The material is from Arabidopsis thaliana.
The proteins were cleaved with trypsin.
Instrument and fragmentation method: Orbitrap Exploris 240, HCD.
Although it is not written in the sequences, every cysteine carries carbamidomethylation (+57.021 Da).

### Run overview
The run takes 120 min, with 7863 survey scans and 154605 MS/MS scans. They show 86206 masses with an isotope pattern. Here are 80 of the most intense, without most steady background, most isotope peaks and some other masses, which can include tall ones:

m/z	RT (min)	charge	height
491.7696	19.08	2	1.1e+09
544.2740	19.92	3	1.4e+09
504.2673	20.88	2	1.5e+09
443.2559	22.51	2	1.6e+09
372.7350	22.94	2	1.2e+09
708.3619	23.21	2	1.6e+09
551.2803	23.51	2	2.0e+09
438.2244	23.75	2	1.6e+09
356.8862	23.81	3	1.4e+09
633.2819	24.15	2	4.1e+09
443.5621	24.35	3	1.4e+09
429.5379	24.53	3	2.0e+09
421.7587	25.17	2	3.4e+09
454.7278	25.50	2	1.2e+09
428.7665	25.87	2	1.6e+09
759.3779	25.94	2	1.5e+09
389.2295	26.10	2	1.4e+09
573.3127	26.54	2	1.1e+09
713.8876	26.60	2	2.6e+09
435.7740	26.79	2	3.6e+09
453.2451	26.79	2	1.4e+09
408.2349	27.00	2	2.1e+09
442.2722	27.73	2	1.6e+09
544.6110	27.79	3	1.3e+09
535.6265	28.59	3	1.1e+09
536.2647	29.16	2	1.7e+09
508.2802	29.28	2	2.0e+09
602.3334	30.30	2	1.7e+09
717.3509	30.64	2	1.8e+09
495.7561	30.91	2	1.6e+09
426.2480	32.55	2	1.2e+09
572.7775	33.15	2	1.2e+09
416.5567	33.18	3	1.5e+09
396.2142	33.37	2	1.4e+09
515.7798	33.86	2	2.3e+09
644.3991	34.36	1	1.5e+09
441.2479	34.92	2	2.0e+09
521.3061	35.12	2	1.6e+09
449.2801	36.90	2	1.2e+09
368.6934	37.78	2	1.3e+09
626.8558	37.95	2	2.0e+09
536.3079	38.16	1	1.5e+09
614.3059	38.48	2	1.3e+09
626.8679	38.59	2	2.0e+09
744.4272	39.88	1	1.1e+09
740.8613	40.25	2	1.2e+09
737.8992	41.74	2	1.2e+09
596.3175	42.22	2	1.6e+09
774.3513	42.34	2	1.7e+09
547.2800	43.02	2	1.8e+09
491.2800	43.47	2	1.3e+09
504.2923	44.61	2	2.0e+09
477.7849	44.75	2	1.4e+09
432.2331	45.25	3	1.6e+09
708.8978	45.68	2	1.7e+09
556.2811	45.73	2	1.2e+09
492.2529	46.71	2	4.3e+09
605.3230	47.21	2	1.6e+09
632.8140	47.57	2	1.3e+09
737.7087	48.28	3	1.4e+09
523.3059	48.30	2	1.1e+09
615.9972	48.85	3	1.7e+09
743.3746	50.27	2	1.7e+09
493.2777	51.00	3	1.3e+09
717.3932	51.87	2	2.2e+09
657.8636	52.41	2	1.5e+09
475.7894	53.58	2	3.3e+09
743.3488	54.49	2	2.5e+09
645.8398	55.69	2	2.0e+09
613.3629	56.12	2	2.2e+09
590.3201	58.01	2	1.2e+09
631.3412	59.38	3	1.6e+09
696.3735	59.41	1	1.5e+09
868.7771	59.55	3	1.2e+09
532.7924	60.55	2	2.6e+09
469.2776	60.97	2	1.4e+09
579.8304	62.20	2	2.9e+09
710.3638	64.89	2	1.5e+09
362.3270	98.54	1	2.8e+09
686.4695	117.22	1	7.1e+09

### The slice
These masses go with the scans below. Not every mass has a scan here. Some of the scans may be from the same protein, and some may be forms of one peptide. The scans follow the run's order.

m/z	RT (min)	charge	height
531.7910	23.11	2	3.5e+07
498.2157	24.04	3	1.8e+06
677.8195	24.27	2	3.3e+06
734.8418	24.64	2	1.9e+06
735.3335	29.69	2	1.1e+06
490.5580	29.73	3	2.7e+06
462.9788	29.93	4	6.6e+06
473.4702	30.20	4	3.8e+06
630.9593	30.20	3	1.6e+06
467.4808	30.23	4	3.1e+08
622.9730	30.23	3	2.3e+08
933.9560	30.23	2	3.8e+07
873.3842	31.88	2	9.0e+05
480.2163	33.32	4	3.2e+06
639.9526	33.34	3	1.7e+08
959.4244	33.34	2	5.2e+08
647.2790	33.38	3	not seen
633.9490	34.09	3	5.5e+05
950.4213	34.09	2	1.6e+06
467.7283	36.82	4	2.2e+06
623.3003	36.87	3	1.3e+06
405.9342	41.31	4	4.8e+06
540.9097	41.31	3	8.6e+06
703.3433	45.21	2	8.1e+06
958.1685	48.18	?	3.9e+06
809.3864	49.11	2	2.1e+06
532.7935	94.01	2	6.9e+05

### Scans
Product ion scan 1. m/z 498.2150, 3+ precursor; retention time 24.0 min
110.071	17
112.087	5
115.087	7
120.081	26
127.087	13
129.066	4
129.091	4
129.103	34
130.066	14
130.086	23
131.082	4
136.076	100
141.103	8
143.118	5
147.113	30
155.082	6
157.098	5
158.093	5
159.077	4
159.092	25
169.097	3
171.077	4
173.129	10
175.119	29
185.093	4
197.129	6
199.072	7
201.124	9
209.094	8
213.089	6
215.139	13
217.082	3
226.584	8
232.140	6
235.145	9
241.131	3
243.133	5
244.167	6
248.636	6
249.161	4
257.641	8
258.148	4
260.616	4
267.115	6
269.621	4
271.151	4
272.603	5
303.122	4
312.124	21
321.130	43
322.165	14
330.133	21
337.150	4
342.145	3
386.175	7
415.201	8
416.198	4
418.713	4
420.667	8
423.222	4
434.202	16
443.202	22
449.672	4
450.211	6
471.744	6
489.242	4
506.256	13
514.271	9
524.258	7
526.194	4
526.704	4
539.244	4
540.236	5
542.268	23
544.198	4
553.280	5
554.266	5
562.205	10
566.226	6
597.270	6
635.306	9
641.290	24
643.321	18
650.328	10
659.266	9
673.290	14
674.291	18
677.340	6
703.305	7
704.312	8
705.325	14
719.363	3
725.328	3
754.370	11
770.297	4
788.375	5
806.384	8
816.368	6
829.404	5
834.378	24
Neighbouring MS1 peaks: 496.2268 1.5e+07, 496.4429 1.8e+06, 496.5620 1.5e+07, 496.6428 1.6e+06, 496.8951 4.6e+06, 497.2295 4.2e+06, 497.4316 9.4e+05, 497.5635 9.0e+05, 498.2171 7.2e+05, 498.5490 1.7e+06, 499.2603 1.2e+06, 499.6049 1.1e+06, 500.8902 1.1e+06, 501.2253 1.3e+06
Match: NRDGVYEPDFEK + an aluminium ion in place of three protons (+23.958 Da) (site open), strong
Assignments: {"immonium R-NH3": 112.09, "immonium F": 120.08, "y1-H2O": 129.10, "y1-NH3": 130.09, "immonium Y": 136.08, "y1": 147.11, "b2": 271.15, "y4-H2O(2+)": 272.60, "y5-H2O(2+)": 321.13, "y5(2+)": 330.13, "b3": 386.18, "b4": 443.20, "a5": 514.27, "b5-H2O": 524.26, "b5": 542.27, "y4-H2O": 544.20, "y4": 562.21, "b10(2+)": 597.27, "y5": 659.27, "a6": 677.34, "b6": 705.33, "y6-H2O": 770.30, "a7": 806.38, "b7-H2O": 816.37, "b7": 834.38}

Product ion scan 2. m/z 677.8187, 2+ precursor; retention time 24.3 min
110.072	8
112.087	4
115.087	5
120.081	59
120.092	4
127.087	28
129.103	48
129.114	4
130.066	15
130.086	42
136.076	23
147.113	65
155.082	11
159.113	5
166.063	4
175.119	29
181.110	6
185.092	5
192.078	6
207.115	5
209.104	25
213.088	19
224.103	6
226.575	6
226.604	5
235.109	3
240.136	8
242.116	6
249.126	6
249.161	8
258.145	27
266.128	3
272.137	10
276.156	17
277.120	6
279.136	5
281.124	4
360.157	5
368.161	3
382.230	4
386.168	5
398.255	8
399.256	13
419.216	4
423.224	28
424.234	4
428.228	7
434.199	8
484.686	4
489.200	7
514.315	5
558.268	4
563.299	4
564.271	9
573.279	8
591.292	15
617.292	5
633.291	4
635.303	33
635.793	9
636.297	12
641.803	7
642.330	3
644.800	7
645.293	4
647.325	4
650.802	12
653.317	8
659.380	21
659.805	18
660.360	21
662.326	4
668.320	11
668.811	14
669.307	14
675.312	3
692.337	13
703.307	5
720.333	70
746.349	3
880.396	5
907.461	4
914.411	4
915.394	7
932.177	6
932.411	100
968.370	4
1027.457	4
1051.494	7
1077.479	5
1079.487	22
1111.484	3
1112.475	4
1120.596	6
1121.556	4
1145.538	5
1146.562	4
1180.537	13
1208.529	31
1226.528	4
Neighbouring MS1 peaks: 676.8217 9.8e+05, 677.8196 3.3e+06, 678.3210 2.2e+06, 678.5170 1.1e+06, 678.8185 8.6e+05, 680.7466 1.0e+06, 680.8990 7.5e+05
Match: RDGVYEPDFEK, very strong
Assignments: {"immonium R-NH3": 112.09, "immonium F": 120.08, "y1-H2O": 129.10, "a1": 129.11, "y1-NH3": 130.09, "immonium Y": 136.08, "y1": 147.11, "int PD-CO": 185.09, "int PD": 213.09, "int FE-CO": 249.13, "y2-H2O": 258.15, "b2": 272.14, "y2": 276.16, "int FE": 277.12, "int PDF": 360.16, "y3": 423.22, "b4": 428.23, "int EPDF": 489.20, "a5": 563.30, "b5-H2O": 573.28, "b5": 591.29, "y5-H2O": 617.29, "y5": 635.30, "parent-H2O(2+)": 668.81, "parent-NH3(2+)": 669.31, "a6": 692.34, "b6-NH3": 703.31, "b6": 720.33, "b8-H2O": 914.41, "b8-NH3": 915.39, "b8": 932.41, "a9": 1051.49, "b9": 1079.49, "a10": 1180.54, "b10": 1208.53}

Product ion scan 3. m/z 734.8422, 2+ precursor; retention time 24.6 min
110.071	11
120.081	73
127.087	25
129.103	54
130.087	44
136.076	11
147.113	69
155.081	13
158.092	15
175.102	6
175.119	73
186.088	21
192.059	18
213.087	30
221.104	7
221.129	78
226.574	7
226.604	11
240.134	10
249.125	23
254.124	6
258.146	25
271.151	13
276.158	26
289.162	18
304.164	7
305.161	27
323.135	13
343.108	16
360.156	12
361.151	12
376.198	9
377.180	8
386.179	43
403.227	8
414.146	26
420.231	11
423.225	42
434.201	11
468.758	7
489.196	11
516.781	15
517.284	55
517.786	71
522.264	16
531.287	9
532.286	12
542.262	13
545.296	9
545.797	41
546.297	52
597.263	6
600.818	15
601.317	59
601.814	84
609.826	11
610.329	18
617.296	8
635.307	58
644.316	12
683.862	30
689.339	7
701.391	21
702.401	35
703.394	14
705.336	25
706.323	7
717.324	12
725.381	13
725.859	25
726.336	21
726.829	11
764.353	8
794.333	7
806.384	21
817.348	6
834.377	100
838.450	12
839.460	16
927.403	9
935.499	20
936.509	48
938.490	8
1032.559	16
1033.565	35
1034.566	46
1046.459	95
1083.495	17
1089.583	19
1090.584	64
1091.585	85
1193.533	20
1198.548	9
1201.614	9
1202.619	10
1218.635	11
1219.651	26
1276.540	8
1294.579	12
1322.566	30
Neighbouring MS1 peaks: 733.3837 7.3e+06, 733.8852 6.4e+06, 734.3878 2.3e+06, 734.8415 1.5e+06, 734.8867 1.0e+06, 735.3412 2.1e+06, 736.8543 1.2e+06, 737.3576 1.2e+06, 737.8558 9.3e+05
Compared with scan 1, the neutral mass is about 23.95 Da lighter. The peaks in common include that scan's b2, b3, b5, b6, b7, b10(2+) and y1. Shifted by that mass: that scan's y5 to 635.31.
Match: NRDGVYEPDFEK, very strong
Assignments: {"immonium F": 120.08, "y1-H2O": 129.10, "y1-NH3": 130.09, "immonium Y": 136.08, "y1": 147.11, "b2-NH3": 254.12, "y2-H2O": 258.15, "b2": 271.15, "y2": 276.16, "int PDF": 360.16, "b3": 386.18, "y3": 423.23, "int EPDF": 489.20, "b5": 542.26, "b10(2+)": 597.26, "y5-H2O": 617.30, "y5": 635.31, "b6": 705.34, "parent-NH3(2+)": 726.34, "y6": 764.35, "a7": 806.38, "b7-NH3": 817.35, "b7": 834.38, "y7": 927.40, "b9": 1046.46, "y9": 1083.50, "b10": 1193.53, "y10": 1198.55, "a11": 1294.58, "b11": 1322.57}
Likely also present: TFQGPPHGIQVER, charge 2, m/z 733.38; its peaks: y1 175.12, b2 249.13, y2 304.16, b3 377.18, b4 434.20, y4 531.29, y6 701.39, y7 838.45, y9 1032.56, y10 1089.58

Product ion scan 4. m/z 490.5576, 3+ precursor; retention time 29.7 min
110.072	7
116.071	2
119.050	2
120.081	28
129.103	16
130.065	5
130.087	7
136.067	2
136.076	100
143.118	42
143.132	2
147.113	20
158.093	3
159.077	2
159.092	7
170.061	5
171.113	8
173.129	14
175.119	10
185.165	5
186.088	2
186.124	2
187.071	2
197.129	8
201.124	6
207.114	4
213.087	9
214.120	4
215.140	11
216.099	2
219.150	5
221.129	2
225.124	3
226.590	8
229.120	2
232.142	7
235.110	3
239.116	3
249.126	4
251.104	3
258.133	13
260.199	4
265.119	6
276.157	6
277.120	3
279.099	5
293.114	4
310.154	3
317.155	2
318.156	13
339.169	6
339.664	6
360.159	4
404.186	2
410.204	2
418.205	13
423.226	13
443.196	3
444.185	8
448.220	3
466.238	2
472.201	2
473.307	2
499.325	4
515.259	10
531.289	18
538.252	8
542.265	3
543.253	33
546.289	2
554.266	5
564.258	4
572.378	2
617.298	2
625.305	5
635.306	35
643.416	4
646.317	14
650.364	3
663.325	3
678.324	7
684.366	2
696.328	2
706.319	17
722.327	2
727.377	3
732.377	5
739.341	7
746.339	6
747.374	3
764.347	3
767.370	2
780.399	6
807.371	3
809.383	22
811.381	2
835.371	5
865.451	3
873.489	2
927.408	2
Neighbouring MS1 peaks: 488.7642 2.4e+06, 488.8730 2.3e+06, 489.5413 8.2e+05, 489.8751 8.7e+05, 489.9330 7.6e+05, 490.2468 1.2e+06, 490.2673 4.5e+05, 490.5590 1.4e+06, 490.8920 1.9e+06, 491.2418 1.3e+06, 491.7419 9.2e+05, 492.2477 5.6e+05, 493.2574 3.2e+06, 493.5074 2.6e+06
Relative to scan 3, the neutral mass is about 0.98 Da heavier. Shared peaks include scan 3's y1, y2, y3, y5, y6 and y7. Shifted by that mass: scan 3's b5 to 543.25, b6 to 706.32.
Match: N(deam)RDGVYEPDFEK, very strong
Assignments: {"immonium F": 120.08, "y1-H2O": 129.10, "y1-NH3": 130.09, "immonium Y": 136.08, "y1": 147.11, "int PD": 213.09, "int FE-CO": 249.13, "int YE-CO": 265.12, "y2": 276.16, "int FE": 277.12, "int YE": 293.11, "y5(2+)": 318.16, "int PDF": 360.16, "y3": 423.23, "b4": 444.19, "a5": 515.26, "y4": 538.25, "b5": 543.25, "y5-H2O": 617.30, "y5": 635.31, "a6": 678.32, "b6": 706.32, "y6-H2O": 746.34, "y6": 764.35, "y7": 927.41}

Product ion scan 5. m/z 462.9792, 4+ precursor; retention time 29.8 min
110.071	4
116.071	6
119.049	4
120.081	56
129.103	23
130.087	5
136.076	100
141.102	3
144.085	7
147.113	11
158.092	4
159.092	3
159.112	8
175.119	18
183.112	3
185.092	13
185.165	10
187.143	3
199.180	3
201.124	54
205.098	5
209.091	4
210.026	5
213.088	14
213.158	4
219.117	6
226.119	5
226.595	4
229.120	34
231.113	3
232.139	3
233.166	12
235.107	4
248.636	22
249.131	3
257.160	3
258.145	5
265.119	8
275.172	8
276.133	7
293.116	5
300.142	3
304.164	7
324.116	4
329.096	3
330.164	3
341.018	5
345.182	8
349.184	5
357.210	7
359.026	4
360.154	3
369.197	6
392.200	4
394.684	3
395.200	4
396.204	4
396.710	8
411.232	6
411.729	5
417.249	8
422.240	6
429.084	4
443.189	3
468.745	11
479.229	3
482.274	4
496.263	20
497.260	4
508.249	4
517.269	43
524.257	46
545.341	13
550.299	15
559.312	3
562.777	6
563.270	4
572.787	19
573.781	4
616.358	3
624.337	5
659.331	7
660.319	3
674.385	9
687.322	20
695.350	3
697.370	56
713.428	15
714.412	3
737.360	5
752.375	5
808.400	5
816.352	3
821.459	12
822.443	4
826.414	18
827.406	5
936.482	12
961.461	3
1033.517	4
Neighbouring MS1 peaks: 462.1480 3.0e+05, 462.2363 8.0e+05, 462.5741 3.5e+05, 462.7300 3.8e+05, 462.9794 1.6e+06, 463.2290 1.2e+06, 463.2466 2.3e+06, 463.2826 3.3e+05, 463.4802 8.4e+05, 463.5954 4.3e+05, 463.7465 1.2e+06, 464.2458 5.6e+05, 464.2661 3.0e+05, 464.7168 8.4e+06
Match: NRD(-h2o)GVYEPDFEKLER, strong
Assignments: {"immonium F": 120.08, "immonium Y": 136.08, "y1-NH3": 158.09, "y1": 175.12, "y2": 304.16, "y8(3+)": 345.18, "int PDF": 360.15, "y6(2+)": 411.23, "y3": 417.25, "y7(2+)": 468.75, "a5": 496.26, "y8(2+)": 517.27, "b5": 524.26, "y4": 545.34, "y9-H2O(2+)": 572.79, "a6": 659.33, "y5": 674.39, "b6": 687.32, "b7": 816.35, "y6": 821.46, "y7": 936.48, "y8": 1033.52}

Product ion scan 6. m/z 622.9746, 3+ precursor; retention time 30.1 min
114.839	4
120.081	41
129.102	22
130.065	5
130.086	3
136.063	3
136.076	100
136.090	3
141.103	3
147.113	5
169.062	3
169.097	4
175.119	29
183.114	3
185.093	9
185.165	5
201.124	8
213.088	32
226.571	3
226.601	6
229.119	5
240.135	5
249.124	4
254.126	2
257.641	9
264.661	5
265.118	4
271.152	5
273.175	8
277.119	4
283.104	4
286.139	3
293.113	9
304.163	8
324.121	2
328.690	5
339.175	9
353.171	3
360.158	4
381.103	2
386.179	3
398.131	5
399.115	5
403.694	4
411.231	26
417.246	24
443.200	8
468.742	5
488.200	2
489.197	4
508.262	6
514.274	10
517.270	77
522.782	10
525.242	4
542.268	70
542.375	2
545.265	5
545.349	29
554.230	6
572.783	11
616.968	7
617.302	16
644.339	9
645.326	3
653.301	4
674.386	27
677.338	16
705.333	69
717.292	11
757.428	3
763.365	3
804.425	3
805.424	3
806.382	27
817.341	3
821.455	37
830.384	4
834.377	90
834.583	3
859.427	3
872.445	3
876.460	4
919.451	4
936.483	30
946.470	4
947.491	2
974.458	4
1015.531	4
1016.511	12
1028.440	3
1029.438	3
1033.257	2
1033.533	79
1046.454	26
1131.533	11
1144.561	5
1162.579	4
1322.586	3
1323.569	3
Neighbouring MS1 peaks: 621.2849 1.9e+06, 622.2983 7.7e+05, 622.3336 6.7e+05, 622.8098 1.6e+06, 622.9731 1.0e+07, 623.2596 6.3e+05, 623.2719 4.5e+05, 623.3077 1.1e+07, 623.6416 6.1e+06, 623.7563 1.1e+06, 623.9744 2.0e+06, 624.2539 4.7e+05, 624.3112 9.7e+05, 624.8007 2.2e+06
Compared with scan 5, the neutral mass is about 18.01 Da heavier. The peaks in common include scan 5's y3, y5, y6, y6(2+), y7, y7(2+), y8 and y8(2+). Shifted by that mass: that scan's b5 to 542.27, b6 to 705.33, b7 to 834.38.
Match: NRDGVYEPDFEKLER, very strong
Assignments: {"immonium F": 120.08, "immonium Y": 136.08, "y1": 175.12, "int PD-CO": 185.09, "int PD": 213.09, "int FE-CO": 249.12, "b2-NH3": 254.13, "y4-NH3(2+)": 264.66, "int YE-CO": 265.12, "b2": 271.15, "y4(2+)": 273.18, "int FE": 277.12, "int YE": 293.11, "y2": 304.16, "y5-H2O(2+)": 328.69, "b6(2+)": 353.17, "int PDF": 360.16, "b3": 386.18, "y6(2+)": 411.23, "y3": 417.25, "b4": 443.20, "y7(2+)": 468.74, "int EPDF": 489.20, "y8-H2O(2+)": 508.26, "a5": 514.27, "y8(2+)": 517.27, "b5-NH3": 525.24, "b5": 542.27, "y9-H2O(2+)": 572.78, "parent-H2O(3+)": 616.97, "parent-NH3(3+)": 617.30, "y5": 674.39, "a6": 677.34, "b6": 705.33, "y6-NH3": 804.43, "y6-NH3 iso1": 805.42, "a7": 806.38, "b7-NH3": 817.34, "y6": 821.46, "b7": 834.38, "y7-NH3": 919.45, "y7": 936.48, "y8-H2O": 1015.53, "y8-NH3": 1016.51, "b9-H2O": 1028.44, "b9-NH3": 1029.44, "y8": 1033.53, "b9": 1046.45, "y9-H2O": 1144.56, "y9": 1162.58}

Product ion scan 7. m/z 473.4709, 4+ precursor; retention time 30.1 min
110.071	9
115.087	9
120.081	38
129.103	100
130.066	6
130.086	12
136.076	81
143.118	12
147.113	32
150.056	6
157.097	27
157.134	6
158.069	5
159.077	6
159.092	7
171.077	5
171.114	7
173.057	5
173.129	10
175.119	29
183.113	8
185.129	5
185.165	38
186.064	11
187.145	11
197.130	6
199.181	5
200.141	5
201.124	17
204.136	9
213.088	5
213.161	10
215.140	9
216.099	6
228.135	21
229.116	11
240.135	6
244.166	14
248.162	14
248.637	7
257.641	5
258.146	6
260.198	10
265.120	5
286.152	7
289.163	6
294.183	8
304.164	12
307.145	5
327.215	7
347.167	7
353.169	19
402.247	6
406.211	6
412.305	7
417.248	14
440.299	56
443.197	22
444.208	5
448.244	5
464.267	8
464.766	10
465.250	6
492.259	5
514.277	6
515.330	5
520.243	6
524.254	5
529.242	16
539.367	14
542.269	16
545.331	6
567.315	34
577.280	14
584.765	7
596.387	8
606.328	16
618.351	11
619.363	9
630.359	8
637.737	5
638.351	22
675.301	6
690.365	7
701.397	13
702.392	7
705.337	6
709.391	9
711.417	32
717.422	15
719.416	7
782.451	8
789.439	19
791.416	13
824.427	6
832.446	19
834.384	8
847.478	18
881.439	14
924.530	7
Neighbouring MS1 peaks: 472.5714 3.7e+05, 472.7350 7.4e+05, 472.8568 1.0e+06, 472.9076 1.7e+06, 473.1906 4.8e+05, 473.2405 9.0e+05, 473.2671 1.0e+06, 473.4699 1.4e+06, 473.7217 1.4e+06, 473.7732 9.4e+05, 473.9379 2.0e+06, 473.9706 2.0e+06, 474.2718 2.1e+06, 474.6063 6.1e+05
Against scan 6, the neutral mass is about 23.95 Da heavier. Shared peaks include scan 6's b4, b5, b6, b6(2+), b7, y1, y2 and y3. Shifted by that mass, divided by the ion's charge: scan 6's y8(2+) to 529.24.
Match: NRDGVYEPDFEKLER, carrying an aluminium ion in place of three protons (+23.958 Da) at an undetermined site, strong
Assignments: {"immonium F": 120.08, "immonium Y": 136.08, "y1": 175.12, "y2-H2O": 286.15, "y2": 304.16, "b6(2+)": 353.17, "y3": 417.25, "b4": 443.20, "a5": 514.28, "y8-H2O(2+)": 520.24, "b5-H2O": 524.25, "y8(2+)": 529.24, "b5": 542.27, "y4": 545.33, "y9-H2O(2+)": 584.77, "y10(2+)": 675.30, "b6": 705.34, "b7": 834.38}

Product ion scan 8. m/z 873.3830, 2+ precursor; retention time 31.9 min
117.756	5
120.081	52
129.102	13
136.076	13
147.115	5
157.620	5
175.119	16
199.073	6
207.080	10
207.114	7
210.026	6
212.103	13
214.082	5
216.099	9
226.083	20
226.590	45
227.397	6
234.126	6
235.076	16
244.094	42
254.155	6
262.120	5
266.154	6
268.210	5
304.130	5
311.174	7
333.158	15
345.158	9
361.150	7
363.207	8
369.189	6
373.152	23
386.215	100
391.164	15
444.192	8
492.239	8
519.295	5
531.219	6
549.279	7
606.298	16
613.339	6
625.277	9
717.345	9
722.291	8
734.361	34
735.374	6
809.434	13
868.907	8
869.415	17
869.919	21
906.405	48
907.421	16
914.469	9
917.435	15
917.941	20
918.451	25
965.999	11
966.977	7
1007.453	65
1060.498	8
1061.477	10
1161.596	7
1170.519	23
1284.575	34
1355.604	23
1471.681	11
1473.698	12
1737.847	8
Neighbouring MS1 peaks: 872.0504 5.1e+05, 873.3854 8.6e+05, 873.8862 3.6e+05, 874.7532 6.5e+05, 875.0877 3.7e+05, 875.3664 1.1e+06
Match: ENFANYTGDQGYPGGR, very strong
Assignments: {"immonium F": 120.08, "immonium Y": 136.08, "y1": 175.12, "int PGG": 212.10, "a2": 216.10, "b2-H2O": 226.08, "int NF-CO": 234.13, "b2": 244.09, "int NF": 262.12, "int NFA": 333.16, "y4-NH3": 369.19, "b3-H2O": 373.15, "y4": 386.22, "b3": 391.16, "b4-H2O": 444.19, "y5": 549.28, "y6": 606.30, "y7-NH3": 717.35, "b6-NH3": 722.29, "y7": 734.36, "y9": 906.41, "y10": 1007.45, "y11": 1170.52, "y12": 1284.58, "y13": 1355.60}

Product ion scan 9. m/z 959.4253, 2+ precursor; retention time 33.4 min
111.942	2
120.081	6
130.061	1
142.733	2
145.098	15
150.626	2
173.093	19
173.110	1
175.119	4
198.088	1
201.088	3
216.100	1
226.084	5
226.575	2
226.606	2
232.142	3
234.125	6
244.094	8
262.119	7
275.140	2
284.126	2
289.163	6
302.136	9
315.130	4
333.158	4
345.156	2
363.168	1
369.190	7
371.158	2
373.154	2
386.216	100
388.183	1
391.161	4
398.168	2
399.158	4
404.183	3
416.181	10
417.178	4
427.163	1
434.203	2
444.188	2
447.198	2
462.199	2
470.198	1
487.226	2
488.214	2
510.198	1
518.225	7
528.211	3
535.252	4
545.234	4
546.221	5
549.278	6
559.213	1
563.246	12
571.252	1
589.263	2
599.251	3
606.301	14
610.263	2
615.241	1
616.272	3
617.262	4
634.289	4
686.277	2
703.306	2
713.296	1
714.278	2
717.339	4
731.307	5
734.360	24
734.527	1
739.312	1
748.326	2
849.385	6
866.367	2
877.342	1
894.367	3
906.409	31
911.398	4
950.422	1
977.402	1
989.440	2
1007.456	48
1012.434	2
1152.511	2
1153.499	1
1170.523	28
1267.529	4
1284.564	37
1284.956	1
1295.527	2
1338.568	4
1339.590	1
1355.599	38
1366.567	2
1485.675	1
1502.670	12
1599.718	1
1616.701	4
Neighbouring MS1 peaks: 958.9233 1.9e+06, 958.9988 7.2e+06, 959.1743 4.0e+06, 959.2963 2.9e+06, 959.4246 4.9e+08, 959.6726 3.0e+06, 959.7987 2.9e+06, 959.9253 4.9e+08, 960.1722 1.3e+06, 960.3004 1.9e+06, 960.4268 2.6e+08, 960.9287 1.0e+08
Against scan 8, this peptide measures about 172.08 Da heavier. Recurring here: scan 8's y5, y6, y7, y9, y10, y11, y12 and y13. Shifted by that mass: scan 8's b2 to 416.18 (b4 here), b3 to 563.25 (b5 here).
Match: TAENFANYTGDQGYPGGR, very strong
Assignments: {"immonium F": 120.08, "a2": 145.10, "b2": 173.09, "y1": 175.12, "int AE": 201.09, "int EN-CO": 216.10, "int EN-H2O": 226.08, "y2": 232.14, "int NF-CO": 234.13, "int EN": 244.09, "int NF": 262.12, "b3-H2O": 284.13, "y3": 289.16, "b3": 302.14, "int AEN": 315.13, "int NFA": 333.16, "y4-NH3": 369.19, "int ENF-H2O": 373.15, "y4": 386.22, "a4": 388.18, "int ENF": 391.16, "b4-H2O": 398.17, "b4-NH3": 399.16, "b4": 416.18, "int NFAN": 447.20, "int AENF": 462.20, "a5": 535.25, "b5-H2O": 545.23, "b5-NH3": 546.22, "y5": 549.28, "b5": 563.25, "y6": 606.30, "b6-H2O": 616.27, "b6-NH3": 617.26, "b6": 634.29, "y7-NH3": 717.34, "b7-NH3": 731.31, "y7": 734.36, "b7": 748.33, "y8": 849.39, "b8-NH3": 894.37, "y9": 906.41, "b8": 911.40, "parent-H2O(2+)": 950.42, "y10-H2O": 989.44, "y10": 1007.46, "b9": 1012.43, "y11-H2O": 1152.51, "y11-NH3": 1153.50, "y11": 1170.52, "y12-NH3": 1267.53, "y12": 1284.56, "b12-NH3": 1295.53, "y13-NH3": 1338.57, "y13": 1355.60, "y14": 1502.67, "y15": 1616.70}

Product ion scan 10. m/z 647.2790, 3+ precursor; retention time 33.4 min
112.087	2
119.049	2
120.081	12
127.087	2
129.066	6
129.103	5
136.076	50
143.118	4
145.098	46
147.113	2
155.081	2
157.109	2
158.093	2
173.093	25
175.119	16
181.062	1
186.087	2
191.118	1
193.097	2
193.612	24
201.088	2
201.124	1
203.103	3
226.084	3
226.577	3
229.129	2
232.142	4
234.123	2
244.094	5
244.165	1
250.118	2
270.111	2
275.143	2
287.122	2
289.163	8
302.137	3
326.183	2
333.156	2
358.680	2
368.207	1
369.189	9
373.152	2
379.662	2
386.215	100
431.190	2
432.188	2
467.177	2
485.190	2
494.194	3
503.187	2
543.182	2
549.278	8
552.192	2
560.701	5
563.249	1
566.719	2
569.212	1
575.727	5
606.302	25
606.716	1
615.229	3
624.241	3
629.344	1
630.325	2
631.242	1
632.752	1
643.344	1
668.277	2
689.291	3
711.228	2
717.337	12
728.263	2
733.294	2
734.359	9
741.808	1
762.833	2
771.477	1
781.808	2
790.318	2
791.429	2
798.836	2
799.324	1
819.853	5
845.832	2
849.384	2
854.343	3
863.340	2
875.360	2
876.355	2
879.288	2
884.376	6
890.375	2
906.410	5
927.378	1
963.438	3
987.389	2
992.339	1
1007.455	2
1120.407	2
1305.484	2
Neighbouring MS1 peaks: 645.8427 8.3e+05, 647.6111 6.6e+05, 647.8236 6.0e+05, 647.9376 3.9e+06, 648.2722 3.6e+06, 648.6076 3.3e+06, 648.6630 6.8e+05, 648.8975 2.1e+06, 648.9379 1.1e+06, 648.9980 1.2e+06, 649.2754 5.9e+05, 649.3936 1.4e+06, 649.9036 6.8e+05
Match: no reliable match

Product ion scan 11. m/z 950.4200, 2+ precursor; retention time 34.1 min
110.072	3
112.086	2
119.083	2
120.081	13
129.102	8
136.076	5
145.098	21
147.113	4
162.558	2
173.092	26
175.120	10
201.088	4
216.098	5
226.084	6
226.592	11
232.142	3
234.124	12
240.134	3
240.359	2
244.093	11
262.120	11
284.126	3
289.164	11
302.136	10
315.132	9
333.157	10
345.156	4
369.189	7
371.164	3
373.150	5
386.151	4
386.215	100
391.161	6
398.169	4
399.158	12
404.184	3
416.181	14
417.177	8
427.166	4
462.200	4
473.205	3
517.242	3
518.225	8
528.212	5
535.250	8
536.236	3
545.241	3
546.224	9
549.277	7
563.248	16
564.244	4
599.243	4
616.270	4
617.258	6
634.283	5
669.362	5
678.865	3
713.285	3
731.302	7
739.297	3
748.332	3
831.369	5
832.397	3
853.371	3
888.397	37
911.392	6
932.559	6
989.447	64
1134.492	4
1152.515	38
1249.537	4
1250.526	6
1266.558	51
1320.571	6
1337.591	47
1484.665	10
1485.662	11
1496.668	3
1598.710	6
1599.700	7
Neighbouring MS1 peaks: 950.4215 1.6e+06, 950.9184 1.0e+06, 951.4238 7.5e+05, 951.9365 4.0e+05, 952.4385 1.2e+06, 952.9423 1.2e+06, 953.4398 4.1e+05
Relative to scan 9, this peptide measures about 18.01 Da lighter. Shared peaks include scan 9's b6, b7, b8, y1, y2, y3, y4 and y5. Shifted by that mass: that scan's y8 to 831.37, y9 to 888.40, y10 to 989.45, y11 to 1152.52, y12 to 1266.56.
Match: TAENFANYTGD(-h2o)QGYPGGR, strong
Assignments: {"immonium R-NH3": 112.09, "immonium F": 120.08, "immonium Y": 136.08, "a2": 145.10, "b2": 173.09, "y1": 175.12, "int AE": 201.09, "int EN-CO": 216.10, "int D(-h2o)Q": 226.08, "y2": 232.14, "int NF-CO": 234.12, "int EN": 244.09, "int NF": 262.12, "b3-H2O": 284.13, "y3": 289.16, "b3": 302.14, "int AEN": 315.13, "int NFA": 333.16, "y4-NH3": 369.19, "int ENF-H2O": 373.15, "y4": 386.22, "int ENF": 391.16, "b4-H2O": 398.17, "b4-NH3": 399.16, "b4": 416.18, "int AENF": 462.20, "a5": 535.25, "b5-H2O": 545.24, "b5-NH3": 546.22, "y5": 549.28, "b5": 563.25, "b6-H2O": 616.27, "b6-NH3": 617.26, "b6": 634.28, "b7-NH3": 731.30, "b7": 748.33, "y8": 831.37, "y9": 888.40, "b8": 911.39, "y10": 989.45, "y11-H2O": 1134.49, "y11": 1152.52, "y12-NH3": 1249.54, "y12": 1266.56, "y13-NH3": 1320.57, "y13": 1337.59, "y14": 1484.67, "y14 iso1": 1485.66, "y15": 1598.71, "y15 iso1": 1599.70}

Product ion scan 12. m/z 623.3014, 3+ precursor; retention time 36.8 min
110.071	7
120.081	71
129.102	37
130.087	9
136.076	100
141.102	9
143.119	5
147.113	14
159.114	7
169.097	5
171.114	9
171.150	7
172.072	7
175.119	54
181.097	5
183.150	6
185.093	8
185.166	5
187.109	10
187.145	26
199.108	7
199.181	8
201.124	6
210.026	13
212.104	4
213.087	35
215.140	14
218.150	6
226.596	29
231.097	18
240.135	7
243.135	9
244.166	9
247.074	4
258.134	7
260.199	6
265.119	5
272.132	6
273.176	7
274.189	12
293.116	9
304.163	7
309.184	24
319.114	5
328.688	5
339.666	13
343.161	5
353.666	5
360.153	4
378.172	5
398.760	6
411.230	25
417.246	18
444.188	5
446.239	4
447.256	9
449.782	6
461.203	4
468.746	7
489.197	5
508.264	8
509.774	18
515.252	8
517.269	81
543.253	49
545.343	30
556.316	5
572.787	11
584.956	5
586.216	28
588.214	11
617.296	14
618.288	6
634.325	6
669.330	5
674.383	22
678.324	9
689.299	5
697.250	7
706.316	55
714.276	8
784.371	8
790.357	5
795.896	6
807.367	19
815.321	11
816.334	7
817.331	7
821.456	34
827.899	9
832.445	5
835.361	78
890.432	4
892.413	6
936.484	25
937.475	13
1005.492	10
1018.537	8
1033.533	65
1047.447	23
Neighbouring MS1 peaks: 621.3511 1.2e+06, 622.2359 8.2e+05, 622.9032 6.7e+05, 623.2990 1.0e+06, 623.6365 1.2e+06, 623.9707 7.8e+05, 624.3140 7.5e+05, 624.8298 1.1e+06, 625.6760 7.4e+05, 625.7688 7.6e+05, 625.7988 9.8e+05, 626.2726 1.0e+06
Against scan 6, the neutral mass is about 0.98 Da heavier. The peaks in common include that scan's y4(2+), y5, y6, y6(2+), y7, y7(2+), y8 and y8(2+). Moved by the same mass, divided by the ion's charge: scan 6's b2 to 272.13, b4 to 444.19, b5 to 543.25, b6 to 706.32, b6(2+) to 353.67.
Match: N(deam)RDGVYEPDFEKLER, strong
Assignments: {"immonium F": 120.08, "immonium Y": 136.08, "y1": 175.12, "int PD-CO": 185.09, "int PD": 213.09, "int LE-CO": 215.14, "int LE": 243.14, "int YE-CO": 265.12, "b2": 272.13, "y4(2+)": 273.18, "int YE": 293.12, "y2": 304.16, "y5-H2O(2+)": 328.69, "b6(2+)": 353.67, "y6(2+)": 411.23, "y3": 417.25, "b4": 444.19, "y7(2+)": 468.75, "int EPDF": 489.20, "y8-H2O(2+)": 508.26, "y8(2+)": 517.27, "b5": 543.25, "y4": 545.34, "y9-H2O(2+)": 572.79, "y14(3+)": 584.96, "parent-H2O(3+)": 617.30, "y5": 674.38, "a6": 678.32, "b6-NH3": 689.30, "b6": 706.32, "y13-NH3(2+)": 790.36, "a7": 807.37, "y6": 821.46, "b7": 835.36, "y7": 936.48, "y8": 1033.53, "b9": 1047.45}

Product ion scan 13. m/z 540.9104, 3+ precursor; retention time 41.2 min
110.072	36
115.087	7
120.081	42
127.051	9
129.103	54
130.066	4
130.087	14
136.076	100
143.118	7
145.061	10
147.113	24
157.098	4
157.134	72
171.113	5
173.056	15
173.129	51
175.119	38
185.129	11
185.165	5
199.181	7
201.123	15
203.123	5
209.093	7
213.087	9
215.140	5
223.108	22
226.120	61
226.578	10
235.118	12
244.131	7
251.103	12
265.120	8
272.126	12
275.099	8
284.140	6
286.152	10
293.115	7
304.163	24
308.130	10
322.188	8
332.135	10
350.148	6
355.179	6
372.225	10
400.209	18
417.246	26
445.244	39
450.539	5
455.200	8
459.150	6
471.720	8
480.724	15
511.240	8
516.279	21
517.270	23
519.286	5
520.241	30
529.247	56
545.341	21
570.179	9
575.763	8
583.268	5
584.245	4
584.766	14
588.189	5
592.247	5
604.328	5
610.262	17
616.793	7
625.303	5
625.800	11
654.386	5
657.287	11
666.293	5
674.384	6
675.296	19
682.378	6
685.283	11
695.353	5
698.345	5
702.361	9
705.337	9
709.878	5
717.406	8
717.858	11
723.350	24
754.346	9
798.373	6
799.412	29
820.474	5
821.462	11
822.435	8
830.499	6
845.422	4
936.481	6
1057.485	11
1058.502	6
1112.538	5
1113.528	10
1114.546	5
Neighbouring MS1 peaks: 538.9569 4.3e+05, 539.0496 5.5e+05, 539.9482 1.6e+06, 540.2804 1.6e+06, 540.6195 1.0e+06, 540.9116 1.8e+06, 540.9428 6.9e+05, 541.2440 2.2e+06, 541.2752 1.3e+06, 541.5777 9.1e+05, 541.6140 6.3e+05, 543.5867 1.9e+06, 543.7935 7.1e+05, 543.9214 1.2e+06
Compared with scan 7, the neutral mass is about 270.15 Da lighter. The peaks in common include that scan's y1, y2, y3, y4, y8(2+) and y10(2+). Shifted by that mass: that scan's b4 to 173.06 (b2 here), b5 to 272.13 (b3 here).
Match: DGVYEPDFEKLER + an aluminium ion in place of three protons (+23.958 Da) (site open), strong
Assignments: {"immonium F": 120.08, "immonium Y": 136.08, "a2": 145.06, "b2": 173.06, "y1": 175.12, "a3": 244.13, "b3": 272.13, "y2-H2O": 286.15, "y2": 304.16, "y3": 417.25, "y10(3+)": 450.54, "y7-H2O(2+)": 471.72, "y7(2+)": 480.72, "y8-H2O(2+)": 520.24, "y8(2+)": 529.25, "y4": 545.34, "y9-H2O(2+)": 584.77, "y10-H2O(2+)": 666.29, "y5": 674.38, "y10(2+)": 675.30, "y6": 821.46, "y8": 1057.49}

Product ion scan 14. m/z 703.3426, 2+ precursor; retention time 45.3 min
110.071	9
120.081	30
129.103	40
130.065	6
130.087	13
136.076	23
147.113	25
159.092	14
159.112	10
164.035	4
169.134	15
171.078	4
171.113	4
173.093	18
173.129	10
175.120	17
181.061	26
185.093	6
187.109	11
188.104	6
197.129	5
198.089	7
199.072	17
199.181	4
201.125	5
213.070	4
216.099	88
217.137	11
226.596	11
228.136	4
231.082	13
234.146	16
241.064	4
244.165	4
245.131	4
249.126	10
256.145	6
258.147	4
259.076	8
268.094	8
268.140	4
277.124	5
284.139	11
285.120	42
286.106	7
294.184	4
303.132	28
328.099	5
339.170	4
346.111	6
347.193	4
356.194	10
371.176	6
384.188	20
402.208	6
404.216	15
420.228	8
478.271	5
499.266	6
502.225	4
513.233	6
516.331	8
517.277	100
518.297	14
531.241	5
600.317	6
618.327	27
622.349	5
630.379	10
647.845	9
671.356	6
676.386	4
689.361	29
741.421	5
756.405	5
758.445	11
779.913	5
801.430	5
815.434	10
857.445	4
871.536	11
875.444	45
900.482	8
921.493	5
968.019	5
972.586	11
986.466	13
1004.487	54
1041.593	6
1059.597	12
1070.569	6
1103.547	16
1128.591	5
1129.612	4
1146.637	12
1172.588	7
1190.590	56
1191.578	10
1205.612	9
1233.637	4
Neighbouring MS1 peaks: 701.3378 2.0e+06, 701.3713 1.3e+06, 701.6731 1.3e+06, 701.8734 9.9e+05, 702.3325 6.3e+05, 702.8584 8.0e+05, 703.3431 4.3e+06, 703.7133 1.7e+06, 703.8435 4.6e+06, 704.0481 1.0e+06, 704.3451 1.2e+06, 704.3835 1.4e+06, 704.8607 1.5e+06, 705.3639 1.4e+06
Match: SQSVEWATPWSK, very strong
Assignments: {"y1-H2O": 129.10, "y1-NH3": 130.09, "y1": 147.11, "immonium W": 159.09, "int SV-CO": 159.11, "int AT": 173.09, "int SV": 187.11, "a2": 188.10, "b2-H2O": 198.09, "b2-NH3": 199.07, "b2": 216.10, "y2": 234.15, "int PW-CO": 256.15, "int PW": 284.14, "b3-H2O": 285.12, "b3-NH3": 286.11, "b3": 303.13, "b4-H2O": 384.19, "y3": 420.23, "y4-H2O": 499.27, "b5-H2O": 513.23, "y4": 517.28, "b5": 531.24, "y5-H2O": 600.32, "y5": 618.33, "y6-H2O": 671.36, "y6": 689.36, "y7-H2O": 857.45, "y7": 875.44, "b9": 986.47, "y8": 1004.49, "y9": 1103.55, "y10-H2O": 1172.59, "y10": 1190.59}

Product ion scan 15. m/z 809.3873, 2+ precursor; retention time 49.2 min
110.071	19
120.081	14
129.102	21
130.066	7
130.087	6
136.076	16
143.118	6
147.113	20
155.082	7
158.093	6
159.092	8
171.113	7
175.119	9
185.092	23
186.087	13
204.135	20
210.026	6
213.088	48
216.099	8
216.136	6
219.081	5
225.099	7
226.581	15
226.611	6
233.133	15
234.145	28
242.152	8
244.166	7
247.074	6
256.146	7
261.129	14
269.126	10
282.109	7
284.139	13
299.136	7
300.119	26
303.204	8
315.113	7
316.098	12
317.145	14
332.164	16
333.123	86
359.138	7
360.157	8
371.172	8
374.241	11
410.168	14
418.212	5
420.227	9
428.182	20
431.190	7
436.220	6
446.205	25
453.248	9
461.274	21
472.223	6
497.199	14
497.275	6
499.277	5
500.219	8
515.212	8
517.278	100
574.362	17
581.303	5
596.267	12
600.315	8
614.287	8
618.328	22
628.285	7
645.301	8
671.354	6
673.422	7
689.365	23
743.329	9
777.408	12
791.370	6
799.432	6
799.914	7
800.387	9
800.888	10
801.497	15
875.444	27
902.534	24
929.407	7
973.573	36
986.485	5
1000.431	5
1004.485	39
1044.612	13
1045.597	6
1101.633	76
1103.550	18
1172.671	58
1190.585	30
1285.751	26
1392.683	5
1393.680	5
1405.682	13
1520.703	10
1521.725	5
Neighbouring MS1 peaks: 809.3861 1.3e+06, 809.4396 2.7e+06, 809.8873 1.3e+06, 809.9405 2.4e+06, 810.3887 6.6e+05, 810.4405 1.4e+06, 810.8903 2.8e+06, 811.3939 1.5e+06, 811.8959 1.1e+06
Relative to scan 14, this peptide measures about 212.09 Da heavier. Shared peaks include that scan's y3, y4, y5, y6, y7, y8, y9 and y10. Shifted by that mass: that scan's b2 to 428.18 (b4 here), b3 to 515.21 (b5 here), b5 to 743.33 (b7 here).
Match: PDSQSVEWATPWSK, very strong
Assignments: {"y1-H2O": 129.10, "y1-NH3": 130.09, "y1": 147.11, "immonium W": 159.09, "a2": 185.09, "b2": 213.09, "y2-H2O": 216.14, "y2": 234.15, "b3-H2O": 282.11, "b3": 300.12, "int PWS": 371.17, "b4-H2O": 410.17, "y3": 420.23, "b4": 428.18, "int TPWS": 472.22, "b5-H2O": 497.20, "b5": 515.21, "y4": 517.28, "b6-H2O": 596.27, "y5-H2O": 600.32, "b6": 614.29, "y5": 618.33, "y6-H2O": 671.35, "y6": 689.37, "b7": 743.33, "parent-H2O(2+)": 800.39, "parent-H2O(2+) iso1": 800.89, "y7": 875.44, "b8": 929.41, "y8-H2O": 986.49, "b9": 1000.43, "y8": 1004.49, "y9": 1103.55, "y10": 1190.59, "y12": 1405.68, "y13": 1520.70}

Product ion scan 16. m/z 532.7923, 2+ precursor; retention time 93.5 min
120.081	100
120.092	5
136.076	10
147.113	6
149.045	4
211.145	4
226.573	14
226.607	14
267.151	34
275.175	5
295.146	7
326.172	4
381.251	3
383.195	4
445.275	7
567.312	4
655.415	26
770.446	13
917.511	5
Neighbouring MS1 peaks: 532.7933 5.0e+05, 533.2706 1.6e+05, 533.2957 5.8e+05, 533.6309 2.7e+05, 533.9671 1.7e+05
Match: FFDPLGLAGK, very strong
Assignments: {"immonium F": 120.08, "y1": 147.11, "int PL": 211.15, "a2": 267.15, "y3": 275.18, "b2": 295.15, "int DPL": 326.17, "int PLGL": 381.25, "int DPLG": 383.20, "y5": 445.28, "y7": 655.42, "y8": 770.45, "y9": 917.51}

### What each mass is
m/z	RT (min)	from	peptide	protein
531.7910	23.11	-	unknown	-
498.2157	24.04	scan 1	NRDGVYEPDFEK with an aluminium ion in place of three protons (+23.958 Da); the site is not settled	Chlorophyll a-b binding protein, chloroplastic (A0A654EA44)
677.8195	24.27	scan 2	RDGVYEPDFEK	Chlorophyll a-b binding protein, chloroplastic (A0A654EA44)
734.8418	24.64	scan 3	NRDGVYEPDFEK	Chlorophyll a-b binding protein, chloroplastic (A0A654EA44)
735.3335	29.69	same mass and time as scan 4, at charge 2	N(deam)RDGVYEPDFEK	Chlorophyll a-b binding protein, chloroplastic (A0A654EA44)
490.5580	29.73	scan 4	N(deam)RDGVYEPDFEK	Chlorophyll a-b binding protein, chloroplastic (A0A654EA44)
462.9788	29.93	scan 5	NRD(-h2o)GVYEPDFEKLER	Chlorophyll a-b binding protein, chloroplastic (A0A654EA44)
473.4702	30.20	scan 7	NRDGVYEPDFEKLER with an aluminium ion in place of three protons (+23.958 Da); the site is not settled	Chlorophyll a-b binding protein, chloroplastic (A0A654EA44)
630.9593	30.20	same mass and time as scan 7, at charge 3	NRDGVYEPDFEKLER with an aluminium ion in place of three protons (+23.958 Da) (unlocalised)	Chlorophyll a-b binding protein, chloroplastic (A0A654EA44)
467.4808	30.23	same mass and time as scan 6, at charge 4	NRDGVYEPDFEKLER	Chlorophyll a-b binding protein, chloroplastic (A0A654EA44)
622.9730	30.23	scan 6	NRDGVYEPDFEKLER	Chlorophyll a-b binding protein, chloroplastic (A0A654EA44)
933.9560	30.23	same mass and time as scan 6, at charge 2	NRDGVYEPDFEKLER	Chlorophyll a-b binding protein, chloroplastic (A0A654EA44)
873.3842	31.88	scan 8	ENFANYTGDQGYPGGR	Chlorophyll a-b binding protein, chloroplastic (A0A654EA44)
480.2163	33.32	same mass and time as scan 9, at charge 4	TAENFANYTGDQGYPGGR	Chlorophyll a-b binding protein, chloroplastic (A0A654EA44)
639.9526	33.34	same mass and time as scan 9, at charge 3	TAENFANYTGDQGYPGGR	Chlorophyll a-b binding protein, chloroplastic (A0A654EA44)
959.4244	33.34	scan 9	TAENFANYTGDQGYPGGR	Chlorophyll a-b binding protein, chloroplastic (A0A654EA44)
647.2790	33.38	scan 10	unknown	-
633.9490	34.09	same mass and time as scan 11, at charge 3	TAENFANYTGD(-h2o)QGYPGGR	Chlorophyll a-b binding protein, chloroplastic (A0A654EA44)
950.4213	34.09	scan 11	TAENFANYTGD(-h2o)QGYPGGR	Chlorophyll a-b binding protein, chloroplastic (A0A654EA44)
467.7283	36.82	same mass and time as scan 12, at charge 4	N(deam)RDGVYEPDFEKLER	Chlorophyll a-b binding protein, chloroplastic (A0A654EA44)
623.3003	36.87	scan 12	N(deam)RDGVYEPDFEKLER	Chlorophyll a-b binding protein, chloroplastic (A0A654EA44)
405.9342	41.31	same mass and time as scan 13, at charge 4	DGVYEPDFEKLER plus an aluminium ion in place of three protons (+23.958 Da), site not determined	Chlorophyll a-b binding protein, chloroplastic (A0A654EA44)
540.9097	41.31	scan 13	DGVYEPDFEKLER, carrying an aluminium ion in place of three protons (+23.958 Da) at an undetermined site	Chlorophyll a-b binding protein, chloroplastic (A0A654EA44)
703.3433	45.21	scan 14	SQSVEWATPWSK	Chlorophyll a-b binding protein, chloroplastic (A0A654EA44)
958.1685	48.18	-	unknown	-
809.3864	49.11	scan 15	PDSQSVEWATPWSK	Chlorophyll a-b binding protein, chloroplastic (A0A654EA44)
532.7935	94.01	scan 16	FFDPLGLAGK	Chlorophyll a-b binding protein, chloroplastic (A0A654EA44)

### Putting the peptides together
- Scans 1, 2, 3, 4, 5, 6, 7, 8, 9, 11, 12, 13, 14, 15 and 16: 9 peptides of Chlorophyll a-b binding protein, chloroplastic (AN1_LOCUS1714, A0A654EA44). These scans cover residues 167-223 of its 258 residues.